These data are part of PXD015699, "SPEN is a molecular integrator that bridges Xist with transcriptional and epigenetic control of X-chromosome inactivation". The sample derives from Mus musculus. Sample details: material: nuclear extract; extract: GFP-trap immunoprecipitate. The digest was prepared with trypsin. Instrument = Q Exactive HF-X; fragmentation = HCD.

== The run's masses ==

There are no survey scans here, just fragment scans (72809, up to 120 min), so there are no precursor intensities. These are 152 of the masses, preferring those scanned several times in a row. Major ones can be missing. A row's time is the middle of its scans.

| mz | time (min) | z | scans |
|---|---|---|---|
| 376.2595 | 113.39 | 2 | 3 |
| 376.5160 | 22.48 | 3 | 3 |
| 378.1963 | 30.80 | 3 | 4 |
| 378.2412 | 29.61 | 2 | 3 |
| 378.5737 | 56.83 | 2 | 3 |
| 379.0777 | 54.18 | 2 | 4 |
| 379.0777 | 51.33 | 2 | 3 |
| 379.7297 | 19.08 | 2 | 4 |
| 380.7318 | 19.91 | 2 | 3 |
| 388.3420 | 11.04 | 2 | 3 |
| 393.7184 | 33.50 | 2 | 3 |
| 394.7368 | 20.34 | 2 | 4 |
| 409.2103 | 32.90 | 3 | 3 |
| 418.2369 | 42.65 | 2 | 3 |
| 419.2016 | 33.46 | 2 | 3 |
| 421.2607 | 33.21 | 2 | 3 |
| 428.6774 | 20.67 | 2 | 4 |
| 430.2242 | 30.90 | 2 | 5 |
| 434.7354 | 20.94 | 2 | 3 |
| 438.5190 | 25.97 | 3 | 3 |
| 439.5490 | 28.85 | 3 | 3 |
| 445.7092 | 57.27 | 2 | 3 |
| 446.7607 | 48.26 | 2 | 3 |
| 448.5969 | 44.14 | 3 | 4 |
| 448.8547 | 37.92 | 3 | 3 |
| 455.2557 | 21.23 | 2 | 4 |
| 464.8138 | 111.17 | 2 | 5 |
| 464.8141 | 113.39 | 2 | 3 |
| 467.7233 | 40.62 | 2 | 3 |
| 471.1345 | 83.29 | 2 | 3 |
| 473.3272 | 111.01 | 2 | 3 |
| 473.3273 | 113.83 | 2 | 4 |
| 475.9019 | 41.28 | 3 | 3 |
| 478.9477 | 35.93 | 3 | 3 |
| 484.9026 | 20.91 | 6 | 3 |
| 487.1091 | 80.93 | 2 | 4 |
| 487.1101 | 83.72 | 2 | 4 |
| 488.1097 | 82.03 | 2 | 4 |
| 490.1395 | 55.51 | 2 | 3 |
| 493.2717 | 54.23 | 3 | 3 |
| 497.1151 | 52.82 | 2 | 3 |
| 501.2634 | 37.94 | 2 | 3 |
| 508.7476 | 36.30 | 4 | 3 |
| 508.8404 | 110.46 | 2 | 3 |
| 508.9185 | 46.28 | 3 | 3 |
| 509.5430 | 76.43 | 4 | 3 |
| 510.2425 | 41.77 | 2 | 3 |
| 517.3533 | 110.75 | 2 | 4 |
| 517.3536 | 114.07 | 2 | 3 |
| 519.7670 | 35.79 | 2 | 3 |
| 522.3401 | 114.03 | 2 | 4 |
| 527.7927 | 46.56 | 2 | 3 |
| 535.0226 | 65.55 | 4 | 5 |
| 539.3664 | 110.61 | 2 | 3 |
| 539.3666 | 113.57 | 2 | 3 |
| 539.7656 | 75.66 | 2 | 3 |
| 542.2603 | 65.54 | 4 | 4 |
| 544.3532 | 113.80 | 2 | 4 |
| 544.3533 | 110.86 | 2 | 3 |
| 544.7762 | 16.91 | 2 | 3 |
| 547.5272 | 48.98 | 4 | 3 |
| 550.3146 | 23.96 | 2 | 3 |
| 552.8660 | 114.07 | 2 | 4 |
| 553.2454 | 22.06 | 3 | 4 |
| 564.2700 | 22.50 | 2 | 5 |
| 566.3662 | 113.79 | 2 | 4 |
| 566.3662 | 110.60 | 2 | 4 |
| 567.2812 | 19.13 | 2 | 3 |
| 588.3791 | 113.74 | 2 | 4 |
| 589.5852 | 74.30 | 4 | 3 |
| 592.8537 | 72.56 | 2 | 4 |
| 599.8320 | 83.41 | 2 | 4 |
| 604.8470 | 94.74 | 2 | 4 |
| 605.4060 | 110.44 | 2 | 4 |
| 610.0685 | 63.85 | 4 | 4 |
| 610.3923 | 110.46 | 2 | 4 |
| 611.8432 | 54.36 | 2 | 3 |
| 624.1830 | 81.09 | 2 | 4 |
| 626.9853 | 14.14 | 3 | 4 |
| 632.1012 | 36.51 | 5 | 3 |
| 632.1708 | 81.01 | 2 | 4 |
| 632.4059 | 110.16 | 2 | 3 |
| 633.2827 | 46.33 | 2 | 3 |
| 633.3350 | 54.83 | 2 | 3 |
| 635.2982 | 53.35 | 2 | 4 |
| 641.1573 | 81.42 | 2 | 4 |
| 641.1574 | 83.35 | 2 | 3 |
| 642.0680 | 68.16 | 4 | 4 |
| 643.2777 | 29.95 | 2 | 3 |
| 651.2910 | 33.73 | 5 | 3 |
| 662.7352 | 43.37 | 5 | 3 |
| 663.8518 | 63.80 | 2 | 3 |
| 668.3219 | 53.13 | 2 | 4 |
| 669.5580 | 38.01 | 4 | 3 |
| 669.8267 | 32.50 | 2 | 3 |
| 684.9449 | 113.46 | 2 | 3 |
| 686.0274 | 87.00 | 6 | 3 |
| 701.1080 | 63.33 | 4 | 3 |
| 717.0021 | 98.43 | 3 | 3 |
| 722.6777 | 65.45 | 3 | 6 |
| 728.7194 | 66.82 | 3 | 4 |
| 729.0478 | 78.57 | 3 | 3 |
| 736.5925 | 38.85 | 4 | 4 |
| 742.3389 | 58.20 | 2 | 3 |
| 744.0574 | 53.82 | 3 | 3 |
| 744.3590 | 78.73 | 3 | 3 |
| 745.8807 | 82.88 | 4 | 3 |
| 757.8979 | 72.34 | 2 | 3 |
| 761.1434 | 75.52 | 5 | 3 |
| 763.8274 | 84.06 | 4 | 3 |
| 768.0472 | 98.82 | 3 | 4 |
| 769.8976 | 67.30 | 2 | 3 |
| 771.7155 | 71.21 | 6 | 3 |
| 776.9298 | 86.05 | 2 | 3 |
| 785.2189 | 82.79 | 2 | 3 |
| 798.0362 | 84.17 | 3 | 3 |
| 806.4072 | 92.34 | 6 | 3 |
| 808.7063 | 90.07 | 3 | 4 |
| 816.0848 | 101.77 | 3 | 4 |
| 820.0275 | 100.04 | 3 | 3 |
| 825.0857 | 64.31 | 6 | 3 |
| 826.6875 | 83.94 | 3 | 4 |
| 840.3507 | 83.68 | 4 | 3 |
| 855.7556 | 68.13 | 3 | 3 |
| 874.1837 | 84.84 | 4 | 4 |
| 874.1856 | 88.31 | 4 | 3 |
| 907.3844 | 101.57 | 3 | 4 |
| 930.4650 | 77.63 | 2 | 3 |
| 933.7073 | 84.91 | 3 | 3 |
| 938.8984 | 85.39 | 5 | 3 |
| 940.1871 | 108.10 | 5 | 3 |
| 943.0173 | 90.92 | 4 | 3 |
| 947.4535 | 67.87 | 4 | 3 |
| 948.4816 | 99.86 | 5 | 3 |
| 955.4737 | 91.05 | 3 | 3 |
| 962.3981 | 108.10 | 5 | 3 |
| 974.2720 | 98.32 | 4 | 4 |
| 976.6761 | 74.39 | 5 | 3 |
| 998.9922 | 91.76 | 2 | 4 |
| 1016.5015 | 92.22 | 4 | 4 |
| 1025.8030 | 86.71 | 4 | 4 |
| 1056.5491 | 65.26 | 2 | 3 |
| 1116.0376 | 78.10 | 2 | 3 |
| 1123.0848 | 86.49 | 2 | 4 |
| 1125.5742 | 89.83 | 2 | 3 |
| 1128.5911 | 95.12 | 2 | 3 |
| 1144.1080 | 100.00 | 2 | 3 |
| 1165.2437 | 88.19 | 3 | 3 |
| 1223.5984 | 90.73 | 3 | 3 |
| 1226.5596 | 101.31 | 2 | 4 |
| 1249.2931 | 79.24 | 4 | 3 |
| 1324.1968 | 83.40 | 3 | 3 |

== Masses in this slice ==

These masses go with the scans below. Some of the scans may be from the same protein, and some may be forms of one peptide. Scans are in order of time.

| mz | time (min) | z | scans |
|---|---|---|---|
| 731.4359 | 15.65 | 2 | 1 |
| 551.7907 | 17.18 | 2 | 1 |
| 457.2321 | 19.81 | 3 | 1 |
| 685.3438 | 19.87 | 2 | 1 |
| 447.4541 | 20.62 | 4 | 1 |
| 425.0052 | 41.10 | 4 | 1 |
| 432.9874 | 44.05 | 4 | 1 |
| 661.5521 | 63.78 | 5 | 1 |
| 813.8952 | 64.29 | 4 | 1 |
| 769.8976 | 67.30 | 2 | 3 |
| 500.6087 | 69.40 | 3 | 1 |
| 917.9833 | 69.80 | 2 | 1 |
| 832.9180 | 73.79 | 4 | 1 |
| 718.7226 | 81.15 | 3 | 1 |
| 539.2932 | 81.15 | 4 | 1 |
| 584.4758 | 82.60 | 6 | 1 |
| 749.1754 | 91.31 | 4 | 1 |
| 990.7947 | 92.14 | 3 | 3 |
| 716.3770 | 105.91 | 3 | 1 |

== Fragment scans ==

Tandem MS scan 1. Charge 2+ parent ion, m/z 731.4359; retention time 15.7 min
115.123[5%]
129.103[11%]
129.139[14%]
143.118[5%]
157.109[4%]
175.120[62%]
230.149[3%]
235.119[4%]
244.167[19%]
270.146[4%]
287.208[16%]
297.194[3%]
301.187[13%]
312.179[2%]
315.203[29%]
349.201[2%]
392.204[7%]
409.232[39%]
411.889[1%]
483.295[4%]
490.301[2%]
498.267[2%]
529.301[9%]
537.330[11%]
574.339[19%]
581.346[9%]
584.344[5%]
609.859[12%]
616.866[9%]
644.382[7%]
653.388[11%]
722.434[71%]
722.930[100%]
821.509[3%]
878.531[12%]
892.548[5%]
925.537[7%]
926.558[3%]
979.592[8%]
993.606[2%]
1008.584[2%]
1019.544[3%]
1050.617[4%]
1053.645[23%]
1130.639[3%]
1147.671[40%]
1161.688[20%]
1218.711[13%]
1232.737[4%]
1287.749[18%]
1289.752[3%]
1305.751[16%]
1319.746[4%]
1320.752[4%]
Assignments: p-17^2+ at 722.93, p-18^2+ at 722.43, y1 at 175.12, y11 at 1147.67, y3 at 409.23, b3 at 315.20, b11 at 1053.65, b2 at 244.17, y11^2+ at 574.34, b13 at 1287.75, y13 at 1305.75, a3 at 287.21, a1 at 129.14, y12 at 1218.71, y8 at 878.53, y12^2+ at 609.86, y4 at 537.33, y9 at 979.59, b13^2+ at 644.38, y3-17 at 392.20, b6 at 584.34, b5 at 483.30, y1-18 at 157.11, internal-PH at 235.12, internal-PAT at 270.15, y10 at 1050.62, b3-18 at 297.19, y7 at 821.51, y11-17 at 1130.64, y2 at 312.18, y9^2+ at 490.30
Top candidate: [Dimethyl]-KSAPATGGVKKPHR
Conf.: 80%
Next best: K[Dimethyl]SAPATGGVKKPHR, probability 10%
Localization is not certain.
Protein: Histone H3.1 (H3c1, P68433) (or a close relative)

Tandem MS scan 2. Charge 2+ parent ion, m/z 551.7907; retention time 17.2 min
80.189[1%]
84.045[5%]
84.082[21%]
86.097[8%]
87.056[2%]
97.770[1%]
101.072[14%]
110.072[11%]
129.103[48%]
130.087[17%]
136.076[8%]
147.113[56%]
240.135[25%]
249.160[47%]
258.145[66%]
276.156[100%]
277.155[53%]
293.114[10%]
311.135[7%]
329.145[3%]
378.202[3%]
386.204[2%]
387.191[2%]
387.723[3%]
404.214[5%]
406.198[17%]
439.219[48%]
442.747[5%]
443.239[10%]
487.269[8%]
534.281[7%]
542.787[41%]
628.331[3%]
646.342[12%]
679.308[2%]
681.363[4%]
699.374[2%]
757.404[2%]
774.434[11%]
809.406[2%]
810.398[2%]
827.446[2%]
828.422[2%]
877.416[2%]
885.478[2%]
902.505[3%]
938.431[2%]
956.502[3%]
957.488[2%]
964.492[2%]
Assignments: y2 at 276.16, y2-18 at 258.15, y1 at 147.11, y1-18 at 129.10, p-18^2+ at 542.79, Imm-K-17 at 84.08, y1-17 at 130.09, Imm-Q at 101.07, y5 at 646.34, y6 at 774.43, y7-17^2+ at 443.24, Imm-L/I at 86.10, y8^2+ at 487.27, b3-18 at 311.14, Imm-E-18 at 84.05, y3 at 404.21, y7-18^2+ at 442.75, b6-18 at 681.36, b3 at 329.15, y5-18 at 628.33, y6^2+ at 387.72, y8-17 at 956.50, y7 at 902.51, y3-18 at 386.20, y7-17 at 885.48, y3-17 at 387.19, b6 at 699.37, b7-18 at 809.41, y6-17 at 757.40, b7-17 at 810.40
Top candidate: EAQKELQEK
Conf.: 99%
Protein: U4/U6 small nuclear ribonucleoprotein Prp3 (Prpf3, Q922U1)

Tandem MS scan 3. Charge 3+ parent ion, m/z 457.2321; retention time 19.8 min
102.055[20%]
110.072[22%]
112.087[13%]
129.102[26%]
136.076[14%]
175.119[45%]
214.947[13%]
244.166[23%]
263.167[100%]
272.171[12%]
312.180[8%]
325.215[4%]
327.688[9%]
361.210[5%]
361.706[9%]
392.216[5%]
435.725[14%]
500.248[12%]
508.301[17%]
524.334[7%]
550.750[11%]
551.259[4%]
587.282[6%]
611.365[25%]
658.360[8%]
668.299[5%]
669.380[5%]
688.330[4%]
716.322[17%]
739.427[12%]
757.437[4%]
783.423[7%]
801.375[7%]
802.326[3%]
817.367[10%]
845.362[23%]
Assignments: y4^2+ at 263.17, y1 at 175.12, b7 at 845.36, Imm-E at 102.06, b6 at 716.32, y4-17 at 508.30, y7^2+ at 435.73, Imm-R-17 at 112.09, b4 at 500.25, y2 at 272.17, y9^2+ at 550.75, a7 at 817.37, y5^2+ at 327.69, y6 at 783.42, b5 at 587.28, y6^2+ at 392.22, a6 at 688.33
Top candidate: IRDDSEEPRPR
Conf.: 99%
Protein: Cullin-7 (Cul7, Q8VE73)

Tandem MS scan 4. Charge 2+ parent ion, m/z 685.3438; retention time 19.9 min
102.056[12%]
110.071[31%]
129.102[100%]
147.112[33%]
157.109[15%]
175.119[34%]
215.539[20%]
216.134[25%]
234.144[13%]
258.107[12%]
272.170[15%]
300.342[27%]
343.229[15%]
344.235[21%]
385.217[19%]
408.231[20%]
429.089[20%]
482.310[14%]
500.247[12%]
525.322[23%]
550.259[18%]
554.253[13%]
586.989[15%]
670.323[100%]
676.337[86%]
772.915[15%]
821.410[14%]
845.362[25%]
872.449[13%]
Same neutral mass as scan 3, in a different charge state and at about the same time. The peaks in common include that scan's b4, b7, y1 and y2.
Assignments: p-18^2+ at 676.34, y1 at 175.12, b7 at 845.36, y4 at 525.32, b3 at 385.22, y2 at 272.17, y1-18 at 157.11, Imm-E at 102.06, b4 at 500.25
Top candidate: IRDDSEEPRPR
Conf.: 99%
Protein: Cullin-7 (Cul7, Q8VE73)

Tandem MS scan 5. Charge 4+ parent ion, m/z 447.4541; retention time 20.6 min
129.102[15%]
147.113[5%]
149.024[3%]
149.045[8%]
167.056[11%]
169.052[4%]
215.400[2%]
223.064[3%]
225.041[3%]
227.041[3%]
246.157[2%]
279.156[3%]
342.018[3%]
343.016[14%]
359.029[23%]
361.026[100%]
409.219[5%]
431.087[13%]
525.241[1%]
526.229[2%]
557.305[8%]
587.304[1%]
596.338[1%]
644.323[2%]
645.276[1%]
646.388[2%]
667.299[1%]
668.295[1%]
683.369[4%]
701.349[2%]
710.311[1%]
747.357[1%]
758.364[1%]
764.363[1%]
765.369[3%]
Assignments: y6 at 644.32, y2 at 246.16, y7 at 701.35, y5 at 587.30, y8 at 758.36
Top candidate: AGGGGTGRADDGGGGGGFHAR
Conf.: 90%
Protein: POU domain, class 3, transcription factor 1 (Pou3f1, P21952)

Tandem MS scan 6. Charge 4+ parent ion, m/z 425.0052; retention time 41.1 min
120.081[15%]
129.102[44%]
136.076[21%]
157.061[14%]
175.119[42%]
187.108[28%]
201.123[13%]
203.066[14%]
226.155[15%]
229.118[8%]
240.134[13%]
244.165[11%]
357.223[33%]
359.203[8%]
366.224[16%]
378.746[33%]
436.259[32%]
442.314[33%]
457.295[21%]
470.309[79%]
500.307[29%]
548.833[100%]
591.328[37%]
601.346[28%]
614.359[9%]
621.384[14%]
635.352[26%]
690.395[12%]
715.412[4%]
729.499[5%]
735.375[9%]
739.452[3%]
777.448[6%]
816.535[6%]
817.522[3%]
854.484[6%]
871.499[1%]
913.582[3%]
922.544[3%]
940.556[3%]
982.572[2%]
Assignments: y9^2+ at 548.83, b4 at 470.31, y1 at 175.12, a4 at 442.31, y6^2+ at 378.75, b3 at 357.22, y7^2+ at 436.26, y8^2+ at 500.31, b5 at 601.35, y9^3+ at 366.22, b2-17^2+ at 120.08, internal-PK at 226.16, internal-VT at 201.12, y10^2+ at 614.36, internal-DI at 229.12, y7-17 at 854.48, y6-17 at 739.45, y8-17 at 982.57
Top candidate: RVTIMPKDIQLARR
Conf.: 99%
Protein: Histone H3.1 (H3c1, P68433) (or a close relative)

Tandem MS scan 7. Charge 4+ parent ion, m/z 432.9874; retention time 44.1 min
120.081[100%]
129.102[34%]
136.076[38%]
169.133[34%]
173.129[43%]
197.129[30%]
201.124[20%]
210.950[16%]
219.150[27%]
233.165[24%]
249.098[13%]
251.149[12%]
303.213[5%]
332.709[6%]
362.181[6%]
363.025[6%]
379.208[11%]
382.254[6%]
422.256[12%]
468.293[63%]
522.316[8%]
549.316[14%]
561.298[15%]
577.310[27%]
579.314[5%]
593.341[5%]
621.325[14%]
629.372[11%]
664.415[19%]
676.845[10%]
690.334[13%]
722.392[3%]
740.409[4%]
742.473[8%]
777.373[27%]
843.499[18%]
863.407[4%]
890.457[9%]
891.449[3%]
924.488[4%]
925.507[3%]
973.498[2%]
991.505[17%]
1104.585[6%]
Assignments: Imm-F at 120.08, y1-18 at 129.10, a2 at 219.15, y6 at 777.37, y8 at 991.51, y4 at 561.30, y10^2+ at 621.33, y5 at 690.33, internal-IQH at 379.21, y11-17^2+ at 676.85, y7 at 890.46, y9 at 1104.59, y2 at 303.21, y8-18 at 973.50
Top candidate: VFIQHITLSEEERK
Conf.: 99%
Protein: Helicase-like transcription factor (Hltf, Q6PCN7)

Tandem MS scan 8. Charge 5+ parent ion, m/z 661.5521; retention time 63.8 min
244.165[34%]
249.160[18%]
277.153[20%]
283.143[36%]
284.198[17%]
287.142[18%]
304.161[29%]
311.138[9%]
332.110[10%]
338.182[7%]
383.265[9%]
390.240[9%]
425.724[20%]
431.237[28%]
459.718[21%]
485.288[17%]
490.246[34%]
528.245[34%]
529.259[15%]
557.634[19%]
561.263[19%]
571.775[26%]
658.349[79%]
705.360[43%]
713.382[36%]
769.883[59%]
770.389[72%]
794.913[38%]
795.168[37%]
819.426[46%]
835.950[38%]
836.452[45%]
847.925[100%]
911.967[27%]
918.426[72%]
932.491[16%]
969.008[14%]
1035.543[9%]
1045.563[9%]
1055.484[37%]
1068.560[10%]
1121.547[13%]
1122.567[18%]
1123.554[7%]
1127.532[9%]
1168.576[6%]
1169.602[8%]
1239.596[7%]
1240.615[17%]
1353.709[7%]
Assignments: y16^2+ at 847.93, y14^2+ iso1 at 770.39, y8 at 918.43, y14^2+ at 769.88, y15^2+ at 819.43, y13^2+ at 705.36, y9 at 1055.48, b7 at 713.38, b9^2+ at 490.25, y9^2+ at 528.25, y2 at 304.16, y17^2+ at 911.97, b10^2+ at 571.78, y8^2+ at 459.72, internal-YL at 277.15, b8^2+ at 425.72, y4 at 561.26, internal-YL-28 at 249.16, internal-VAI at 284.20, b5 at 529.26, y28^3+ at 1035.54, internal-YLL at 390.24, y11 at 1239.60, y10 at 1168.58
Top candidate: KADVDAIHEYLLLKGVEAVAIHGGKDQEER
Conf.: 99%
Protein: Probable ATP-dependent RNA helicase DDX41 (Ddx41, Q91VN6)

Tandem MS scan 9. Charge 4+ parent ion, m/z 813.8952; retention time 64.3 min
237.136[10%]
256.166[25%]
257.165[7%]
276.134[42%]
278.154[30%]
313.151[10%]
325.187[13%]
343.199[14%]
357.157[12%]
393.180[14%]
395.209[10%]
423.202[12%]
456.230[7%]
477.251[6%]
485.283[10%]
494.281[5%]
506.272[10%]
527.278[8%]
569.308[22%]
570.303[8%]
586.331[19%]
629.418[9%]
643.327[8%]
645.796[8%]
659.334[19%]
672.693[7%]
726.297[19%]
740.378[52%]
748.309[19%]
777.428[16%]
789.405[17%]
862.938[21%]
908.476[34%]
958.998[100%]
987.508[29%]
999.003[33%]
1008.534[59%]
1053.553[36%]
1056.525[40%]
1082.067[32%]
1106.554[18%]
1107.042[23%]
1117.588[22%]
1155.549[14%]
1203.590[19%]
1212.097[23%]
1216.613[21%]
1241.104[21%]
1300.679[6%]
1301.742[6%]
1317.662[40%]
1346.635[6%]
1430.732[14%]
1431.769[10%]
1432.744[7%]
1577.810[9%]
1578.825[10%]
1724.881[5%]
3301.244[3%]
Assignments: y6 at 740.38, internal-QF at 276.13, y11 at 1317.66, y9 at 1053.55, y17^2+ at 999.00, y2 at 278.15, b3 at 256.17, y21^2+ at 1212.10, y14^2+ at 862.94, y10 at 1216.61, y21-17^2+ at 1203.59, y11^2+ at 659.33, y19^2+ at 1106.55, y13^2+ at 789.41, y12 at 1430.73, y3 at 393.18, b4 at 343.20, b4-18 at 325.19, internal-QFF at 423.20, internal-PNT at 313.15, y13 iso1 at 1578.83, y13 at 1577.81, y9^2+ at 527.28, y5 at 643.33, b5-18 at 456.23, y14 at 1724.88
Top candidate: GVVSMANNGPNTNGSQFFITYGKQPHLDMK
Conf.: 99%
Protein: Peptidyl-prolyl cis-trans isomerase-like 3 (Ppil3, Q9D6L8)

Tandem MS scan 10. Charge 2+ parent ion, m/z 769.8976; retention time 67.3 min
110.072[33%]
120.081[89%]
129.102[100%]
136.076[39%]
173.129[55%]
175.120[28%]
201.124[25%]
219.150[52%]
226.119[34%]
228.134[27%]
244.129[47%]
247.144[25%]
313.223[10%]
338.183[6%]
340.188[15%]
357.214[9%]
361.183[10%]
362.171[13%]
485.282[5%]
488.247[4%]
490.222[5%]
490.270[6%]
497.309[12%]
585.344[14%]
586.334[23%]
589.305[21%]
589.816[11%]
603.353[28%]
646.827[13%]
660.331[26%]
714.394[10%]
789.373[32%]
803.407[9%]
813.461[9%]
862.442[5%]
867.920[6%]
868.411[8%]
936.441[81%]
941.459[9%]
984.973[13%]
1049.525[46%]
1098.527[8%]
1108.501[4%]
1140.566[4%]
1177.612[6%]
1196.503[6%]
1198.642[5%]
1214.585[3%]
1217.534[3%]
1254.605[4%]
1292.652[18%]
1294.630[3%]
Assignments: Imm-F at 120.08, y8 at 936.44, a2 at 219.15, internal-DK at 244.13, y9 at 1049.53, y7 at 789.37, b5 at 603.35, y1 at 175.12, y6 at 660.33, b2 at 247.14, y11 at 1292.65, b5-18 at 585.34, b3 at 362.17, y11^2+ at 646.83, b10^2+ at 589.82, y3 at 361.18, internal-DKL at 357.21, b4 at 490.27, y10 at 1177.61, b7-17 at 862.44, y4 at 490.22
Top candidate: FVDKLFEAVEEGR
Conf.: 99%
Protein: U4/U6 small nuclear ribonucleoprotein Prp3 (Prpf3, Q922U1)

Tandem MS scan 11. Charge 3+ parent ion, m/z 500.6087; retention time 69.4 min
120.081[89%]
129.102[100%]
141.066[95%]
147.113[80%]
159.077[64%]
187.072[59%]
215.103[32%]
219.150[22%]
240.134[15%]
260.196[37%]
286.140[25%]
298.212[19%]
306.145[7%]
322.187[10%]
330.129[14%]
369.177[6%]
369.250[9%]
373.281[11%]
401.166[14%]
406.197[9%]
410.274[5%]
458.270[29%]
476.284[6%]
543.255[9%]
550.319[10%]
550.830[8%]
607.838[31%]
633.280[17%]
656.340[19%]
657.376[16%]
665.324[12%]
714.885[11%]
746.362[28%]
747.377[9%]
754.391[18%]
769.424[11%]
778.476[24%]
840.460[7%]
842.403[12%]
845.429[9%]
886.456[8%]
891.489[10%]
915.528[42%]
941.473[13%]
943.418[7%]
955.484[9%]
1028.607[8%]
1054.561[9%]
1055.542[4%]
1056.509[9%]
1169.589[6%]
Assignments: y1-18 at 129.10, y1 at 147.11, a2 at 159.08, b2 at 187.07, y7 at 915.53, y2 at 260.20, internal-DV at 215.10, y10^2+ at 607.84, y7^2+ at 458.27, b3 at 286.14, y6 at 778.48, y11^2+ at 657.38, internal-DVD at 330.13, b4 at 401.17, y3 at 373.28, y12^2+ at 714.89, internal-AIH at 322.19, internal-IHEY at 543.26, internal-EYL at 406.20, y8 at 1028.61
Top candidate: ADVDAIHEYLLLK
Conf.: 99%
Protein: Probable ATP-dependent RNA helicase DDX41 (Ddx41, Q91VN6)

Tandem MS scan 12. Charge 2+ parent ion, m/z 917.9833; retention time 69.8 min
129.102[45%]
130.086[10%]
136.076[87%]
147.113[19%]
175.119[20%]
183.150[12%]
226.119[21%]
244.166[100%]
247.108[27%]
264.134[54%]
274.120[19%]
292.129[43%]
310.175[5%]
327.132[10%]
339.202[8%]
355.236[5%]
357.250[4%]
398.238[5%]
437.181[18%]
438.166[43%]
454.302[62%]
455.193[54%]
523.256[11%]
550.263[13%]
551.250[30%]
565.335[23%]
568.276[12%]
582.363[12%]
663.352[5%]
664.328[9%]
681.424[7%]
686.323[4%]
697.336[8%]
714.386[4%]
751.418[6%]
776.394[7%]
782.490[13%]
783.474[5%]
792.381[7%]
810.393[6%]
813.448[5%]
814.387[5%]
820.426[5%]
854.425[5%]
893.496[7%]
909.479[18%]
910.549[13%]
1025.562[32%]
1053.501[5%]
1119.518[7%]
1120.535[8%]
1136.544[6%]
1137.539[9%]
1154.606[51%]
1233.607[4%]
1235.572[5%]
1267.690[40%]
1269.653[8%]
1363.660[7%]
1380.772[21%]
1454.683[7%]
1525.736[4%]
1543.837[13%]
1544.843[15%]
Assignments: y2 at 244.17, Imm-Y at 136.08, y4 at 454.30, a2 at 264.13, b3 at 455.19, y10 at 1154.61, y1-18 at 129.10, b3-17 at 438.17, b2 at 292.13, y11 at 1267.69, y9 at 1025.56, b4-17 at 551.25, y5-17 at 565.34, internal-QP at 226.12, y12 at 1380.77, y1 at 147.11, b2-18 at 274.12, p-17^2+ at 909.48, b3-18 at 437.18, y13 iso1 at 1544.84, b4-18 at 550.26, y13 at 1543.84, y5 at 582.36, b4 at 568.28, internal-YY at 327.13, y1-17 at 130.09, b5-17 at 664.33, internal-QPL at 339.20, b11-18 at 1363.66, y6 at 681.42, b5-18 at 663.35, y3 at 357.25
Top candidate: QYYLLEDQTVQPLPK
Conf.: 99%
Protein: Microspherule protein 1 (Mcrs1, Q99L90)

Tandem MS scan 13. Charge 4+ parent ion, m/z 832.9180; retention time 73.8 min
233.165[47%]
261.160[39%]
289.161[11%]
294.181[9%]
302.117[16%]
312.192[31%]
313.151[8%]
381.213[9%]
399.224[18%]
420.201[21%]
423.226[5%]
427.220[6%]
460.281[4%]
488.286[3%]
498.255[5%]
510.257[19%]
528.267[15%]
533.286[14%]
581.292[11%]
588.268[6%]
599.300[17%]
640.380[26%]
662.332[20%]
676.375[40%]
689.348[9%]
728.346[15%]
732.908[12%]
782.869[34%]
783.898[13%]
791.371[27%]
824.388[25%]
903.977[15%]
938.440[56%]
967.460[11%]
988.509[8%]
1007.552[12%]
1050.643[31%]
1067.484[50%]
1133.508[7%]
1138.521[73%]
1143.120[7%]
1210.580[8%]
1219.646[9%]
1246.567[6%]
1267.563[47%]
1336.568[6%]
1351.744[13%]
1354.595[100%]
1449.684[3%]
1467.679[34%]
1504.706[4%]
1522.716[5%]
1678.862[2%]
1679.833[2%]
Assignments: b17^2+ at 903.98, y8 at 967.46, y6 at 689.35, y11 at 1210.58, b6 at 588.27, y14 at 1522.72, y14-18 at 1504.71, y4 at 460.28, b16 at 1678.86
Top candidate: TPSSSQPERLPIGNTIQPSQAATFMNDAIEK
Conf.: 60%
Protein: U4/U6 small nuclear ribonucleoprotein Prp3 (Prpf3, Q922U1), if the peptide is right

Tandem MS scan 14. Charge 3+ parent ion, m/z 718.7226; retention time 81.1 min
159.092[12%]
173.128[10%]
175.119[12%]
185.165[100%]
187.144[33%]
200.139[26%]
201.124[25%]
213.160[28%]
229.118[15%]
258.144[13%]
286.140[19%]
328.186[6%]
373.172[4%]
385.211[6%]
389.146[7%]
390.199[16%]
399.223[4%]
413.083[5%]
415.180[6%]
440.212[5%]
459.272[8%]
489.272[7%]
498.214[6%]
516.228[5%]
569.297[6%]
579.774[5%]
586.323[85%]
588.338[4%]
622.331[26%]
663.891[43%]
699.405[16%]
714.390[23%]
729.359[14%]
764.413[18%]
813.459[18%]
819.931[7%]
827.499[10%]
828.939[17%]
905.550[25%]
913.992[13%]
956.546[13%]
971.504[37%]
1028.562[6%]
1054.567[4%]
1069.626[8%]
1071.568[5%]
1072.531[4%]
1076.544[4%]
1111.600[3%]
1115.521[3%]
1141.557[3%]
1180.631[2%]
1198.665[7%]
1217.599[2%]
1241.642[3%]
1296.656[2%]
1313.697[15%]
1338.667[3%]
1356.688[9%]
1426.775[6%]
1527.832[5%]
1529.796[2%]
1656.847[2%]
Assignments: a2 at 185.17, y5 at 586.32, y17^2+ at 971.50, b2 at 213.16, internal-ID-28 at 201.12, internal-IDG at 286.14, y13^2+ at 764.41, y14^2+ at 828.94, y3 at 390.20, y6 at 699.41, y11 at 1313.70, internal-ID at 229.12, y2-18 at 258.14, y16^2+ at 913.99, y8 at 956.55, y7 at 827.50, y9 at 1069.63, y4 at 489.27, y10 at 1198.67, y14-18^2+ at 819.93, y5-17 at 569.30, b4 at 385.21, internal-DGLE at 415.18, y12 at 1426.78, b3 at 328.19, internal-PVNE at 440.21, y13 at 1527.83, internal-IDGL at 399.22, y3-17 at 373.17, y11-17 at 1296.66
Top candidate: VIDGLETLDELEKLPVNEK
Conf.: 99%
Protein: Peptidyl-prolyl cis-trans isomerase-like 3 (Ppil3, Q9D6L8)

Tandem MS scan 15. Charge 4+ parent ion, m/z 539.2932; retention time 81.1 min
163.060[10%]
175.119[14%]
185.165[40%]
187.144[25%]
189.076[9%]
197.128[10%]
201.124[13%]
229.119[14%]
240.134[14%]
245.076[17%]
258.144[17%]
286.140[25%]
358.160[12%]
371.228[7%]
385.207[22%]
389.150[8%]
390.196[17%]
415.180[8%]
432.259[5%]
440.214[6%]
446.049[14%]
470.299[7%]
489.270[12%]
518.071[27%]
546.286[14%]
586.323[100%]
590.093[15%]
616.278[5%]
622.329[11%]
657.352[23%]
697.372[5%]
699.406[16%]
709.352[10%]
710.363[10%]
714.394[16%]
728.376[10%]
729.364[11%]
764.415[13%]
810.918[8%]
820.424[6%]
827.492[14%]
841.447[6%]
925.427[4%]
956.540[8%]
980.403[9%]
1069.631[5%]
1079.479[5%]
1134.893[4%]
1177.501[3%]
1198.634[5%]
The same neutral mass as scan 14, in a different charge state and at about the same time. The peaks in common include scan 14's y3, y4, y5, y6, y7, y8, y9 and y13^2+.
Assignments: y5 at 586.32, a2 at 185.17, internal-IDG at 286.14, y11^2+ at 657.35, b4 at 385.21, internal-DE at 245.08, y2-18 at 258.14, y3 at 390.20, y6 at 699.41, internal-ID at 229.12, y7 at 827.49, y13^2+ at 764.42, internal-ID-28 at 201.12, y4 at 489.27, internal-LDE at 358.16, b7-18 at 710.36, b7 at 728.38, internal-PV at 197.13, y8 at 956.54, internal-DGLE at 415.18, internal-LEK at 371.23, y14-17^2+ at 820.42, internal-PVNE at 440.21, b11 at 1198.63, y9 at 1069.63
Top candidate: VIDGLETLDELEKLPVNEK
Conf.: 99%
Protein: Peptidyl-prolyl cis-trans isomerase-like 3 (Ppil3, Q9D6L8)

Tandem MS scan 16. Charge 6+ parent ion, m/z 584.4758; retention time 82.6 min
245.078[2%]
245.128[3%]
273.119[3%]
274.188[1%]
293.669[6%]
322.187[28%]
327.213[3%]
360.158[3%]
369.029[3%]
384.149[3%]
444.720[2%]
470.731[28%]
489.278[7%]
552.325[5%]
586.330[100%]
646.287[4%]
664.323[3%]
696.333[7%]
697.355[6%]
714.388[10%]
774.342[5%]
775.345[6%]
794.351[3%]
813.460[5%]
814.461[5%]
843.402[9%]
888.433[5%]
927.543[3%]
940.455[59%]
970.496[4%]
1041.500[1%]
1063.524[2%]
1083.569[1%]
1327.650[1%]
Assignments: b5 at 552.33, y8 at 970.50, b3 at 327.21, y11^2+ at 664.32, y11 at 1327.65, y9 at 1083.57
Top candidate: RGLPQLGTLGAGNHYAEIQVVDEIFNEYAAKK
Conf.: 60%
Protein: RNA-splicing ligase RtcB homolog (Rtcb, Q99LF4), if the peptide is right

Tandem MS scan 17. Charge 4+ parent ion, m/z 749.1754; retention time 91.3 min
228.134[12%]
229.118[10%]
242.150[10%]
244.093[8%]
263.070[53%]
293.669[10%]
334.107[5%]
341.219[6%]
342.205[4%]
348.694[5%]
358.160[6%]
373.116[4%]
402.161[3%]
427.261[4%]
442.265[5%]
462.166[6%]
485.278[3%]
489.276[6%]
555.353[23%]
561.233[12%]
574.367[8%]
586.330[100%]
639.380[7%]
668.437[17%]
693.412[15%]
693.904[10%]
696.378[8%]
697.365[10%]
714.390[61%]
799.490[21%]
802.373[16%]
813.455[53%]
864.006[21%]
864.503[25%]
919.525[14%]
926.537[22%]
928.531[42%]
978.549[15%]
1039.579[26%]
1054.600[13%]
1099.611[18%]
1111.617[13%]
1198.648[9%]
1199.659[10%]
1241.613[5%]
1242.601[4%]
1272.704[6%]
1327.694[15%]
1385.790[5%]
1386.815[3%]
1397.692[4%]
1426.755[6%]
Assignments: y19^3+ at 714.39, y16^2+ at 928.53, b10 at 1039.58, y15^2+ iso1 at 864.50, b5 at 555.35, y15^2+ at 864.01, y14^2+ at 799.49, y20^2+ at 1099.61, b6 at 668.44, y12^2+ at 693.41, y16-18^2+ at 919.53, internal-GGE at 244.09, y5 at 574.37, y11 at 1272.70, internal-EVE at 358.16, y12 at 1385.79, b4 at 442.27, internal-EVI at 342.21, b8^2+ at 427.26
Top candidate: KLEALLQGGEVEEVILQAEKELSLARK
Conf.: 90%
Protein: NADH dehydrogenase [ubiquinone] 1 alpha subcomplex subunit 5 (Ndufa5, Q9CPP6)

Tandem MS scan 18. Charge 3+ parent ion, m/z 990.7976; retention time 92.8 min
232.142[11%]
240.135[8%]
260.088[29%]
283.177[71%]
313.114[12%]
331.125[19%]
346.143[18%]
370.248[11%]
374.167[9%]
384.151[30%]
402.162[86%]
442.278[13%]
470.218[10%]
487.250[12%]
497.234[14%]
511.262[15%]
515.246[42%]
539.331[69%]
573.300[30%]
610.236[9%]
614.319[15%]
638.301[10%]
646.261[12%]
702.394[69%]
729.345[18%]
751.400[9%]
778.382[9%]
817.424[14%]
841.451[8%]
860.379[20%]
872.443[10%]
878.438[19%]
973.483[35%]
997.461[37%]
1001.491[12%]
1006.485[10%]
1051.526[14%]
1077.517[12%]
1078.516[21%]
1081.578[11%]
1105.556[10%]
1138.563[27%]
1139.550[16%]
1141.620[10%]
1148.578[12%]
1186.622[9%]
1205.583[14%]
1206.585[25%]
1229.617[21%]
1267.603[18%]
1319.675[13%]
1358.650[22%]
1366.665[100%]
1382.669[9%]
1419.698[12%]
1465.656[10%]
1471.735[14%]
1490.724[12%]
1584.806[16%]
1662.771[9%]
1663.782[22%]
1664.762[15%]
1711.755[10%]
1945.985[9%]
Assignments: b20^2+ at 997.46, b3 at 331.13, b7 at 729.35, b6 at 614.32, y16 at 1664.76, y21^2+ at 1077.52, b3-18 at 313.11
Top candidate: DSQGLLDSSLMASGTASRSEDEESLAGQK via the M+1 peak
Conf.: 60%
Protein: Microspherule protein 1 (Mcrs1, Q99L90), if the peptide is right

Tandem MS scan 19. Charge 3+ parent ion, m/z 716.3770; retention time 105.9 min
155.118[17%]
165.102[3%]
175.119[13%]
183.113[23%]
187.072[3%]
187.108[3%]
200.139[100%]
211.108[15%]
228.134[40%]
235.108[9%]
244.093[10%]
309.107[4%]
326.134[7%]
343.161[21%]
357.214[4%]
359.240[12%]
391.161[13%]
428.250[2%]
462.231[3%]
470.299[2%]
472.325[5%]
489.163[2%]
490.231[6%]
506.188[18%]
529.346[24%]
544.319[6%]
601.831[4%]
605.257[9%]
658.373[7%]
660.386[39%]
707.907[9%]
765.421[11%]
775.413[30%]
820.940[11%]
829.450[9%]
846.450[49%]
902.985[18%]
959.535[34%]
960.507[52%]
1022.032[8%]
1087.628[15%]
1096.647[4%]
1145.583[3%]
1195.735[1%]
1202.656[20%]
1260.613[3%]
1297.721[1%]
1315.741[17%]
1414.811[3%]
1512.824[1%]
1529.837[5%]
Assignments: a2 at 200.14, y17^2+ at 960.51, y8 at 846.45, b2 at 228.13, y6 at 660.39, y9 at 959.54, y7 at 775.41, y5 at 529.35, b3 at 343.16, y11 at 1202.66, internal-DFQD at 506.19, y16^2+ at 902.99, y12 at 1315.74, y10 at 1087.63, b2-17 at 211.11, internal-DFQ at 391.16, y1 at 175.12, y3 at 359.24, y14^2+ at 765.42, y15-17^2+ at 820.94, internal-QD at 244.09, y15^2+ at 829.45, y13^2+ at 707.91, b3-17 at 326.13, y12^2+ at 658.37, y10^2+ at 544.32, b4 at 490.23, y4 at 472.33, y14 at 1529.84, internal-LDK at 357.21, y11^2+ at 601.83, y13 at 1414.81, internal-AD at 187.07, internal-LDKL at 470.30, internal-DKLA at 428.25, y12-18 at 1297.72
Top candidate: NLDFQDVLDKLADMGIAIR
Conf.: 99%
Protein: RNA-splicing ligase RtcB homolog (Rtcb, Q99LF4)

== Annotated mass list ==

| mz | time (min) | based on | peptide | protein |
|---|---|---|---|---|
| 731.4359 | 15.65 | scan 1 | [Dimethyl]-KSAPATGGVKKPHR (site uncertain) | H3c1 (or a close relative) |
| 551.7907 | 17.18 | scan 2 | EAQKELQEK | Prpf3 |
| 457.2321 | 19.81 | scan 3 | IRDDSEEPRPR | Cul7 |
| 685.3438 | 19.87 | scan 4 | IRDDSEEPRPR | Cul7 |
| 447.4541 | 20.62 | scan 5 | AGGGGTGRADDGGGGGGFHAR | Pou3f1 |
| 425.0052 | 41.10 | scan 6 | RVTIMPKDIQLARR | H3c1 (or a close relative) |
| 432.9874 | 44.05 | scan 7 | VFIQHITLSEEERK | Hltf |
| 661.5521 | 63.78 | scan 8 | KADVDAIHEYLLLKGVEAVAIHGGKDQEER | Ddx41 |
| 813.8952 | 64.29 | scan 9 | GVVSMANNGPNTNGSQFFITYGKQPHLDMK | Ppil3 |
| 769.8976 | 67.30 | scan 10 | FVDKLFEAVEEGR | Prpf3 |
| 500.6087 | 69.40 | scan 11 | ADVDAIHEYLLLK | Ddx41 |
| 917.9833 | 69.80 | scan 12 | QYYLLEDQTVQPLPK | Mcrs1 |
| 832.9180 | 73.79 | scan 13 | TPSSSQPERLPIGNTIQPSQAATFMNDAIEK (uncertain) | Prpf3, if the peptide is right |
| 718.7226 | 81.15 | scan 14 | VIDGLETLDELEKLPVNEK | Ppil3 |
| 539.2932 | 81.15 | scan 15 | VIDGLETLDELEKLPVNEK | Ppil3 |
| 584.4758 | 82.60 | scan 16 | RGLPQLGTLGAGNHYAEIQVVDEIFNEYAAKK (uncertain) | Rtcb, if the peptide is right |
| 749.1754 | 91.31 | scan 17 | KLEALLQGGEVEEVILQAEKELSLARK | Ndufa5 |
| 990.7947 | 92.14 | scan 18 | DSQGLLDSSLMASGTASRSEDEESLAGQK via the M+1 peak (uncertain) | Mcrs1, if the peptide is right |
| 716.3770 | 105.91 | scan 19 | NLDFQDVLDKLADMGIAIR | Rtcb |

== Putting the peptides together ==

- Scans 1 and 6: 2 peptides of Histone H3.1 (H3c1, P68433). These scans cover residues 28-41 and 117-130 of its 136 residues. Each could also come from a close relative.
- Scans 2 and 10: 2 peptides of U4/U6 small nuclear ribonucleoprotein Prp3 (Prpf3, Q922U1). These scans cover residues 62-74 and 455-463 of its 683 residues. Scan 13 may belong here too.
- Scans 8 and 11: 2 peptides of Probable ATP-dependent RNA helicase DDX41 (Ddx41, Q91VN6). These scans cover residues 442-471 of its 622 residues.
- Scans 9, 14 and 15: 2 peptides of Peptidyl-prolyl cis-trans isomerase-like 3 (Ppil3, Q9D6L8). These scans cover residues 85-114 and 121-139 of its 161 residues.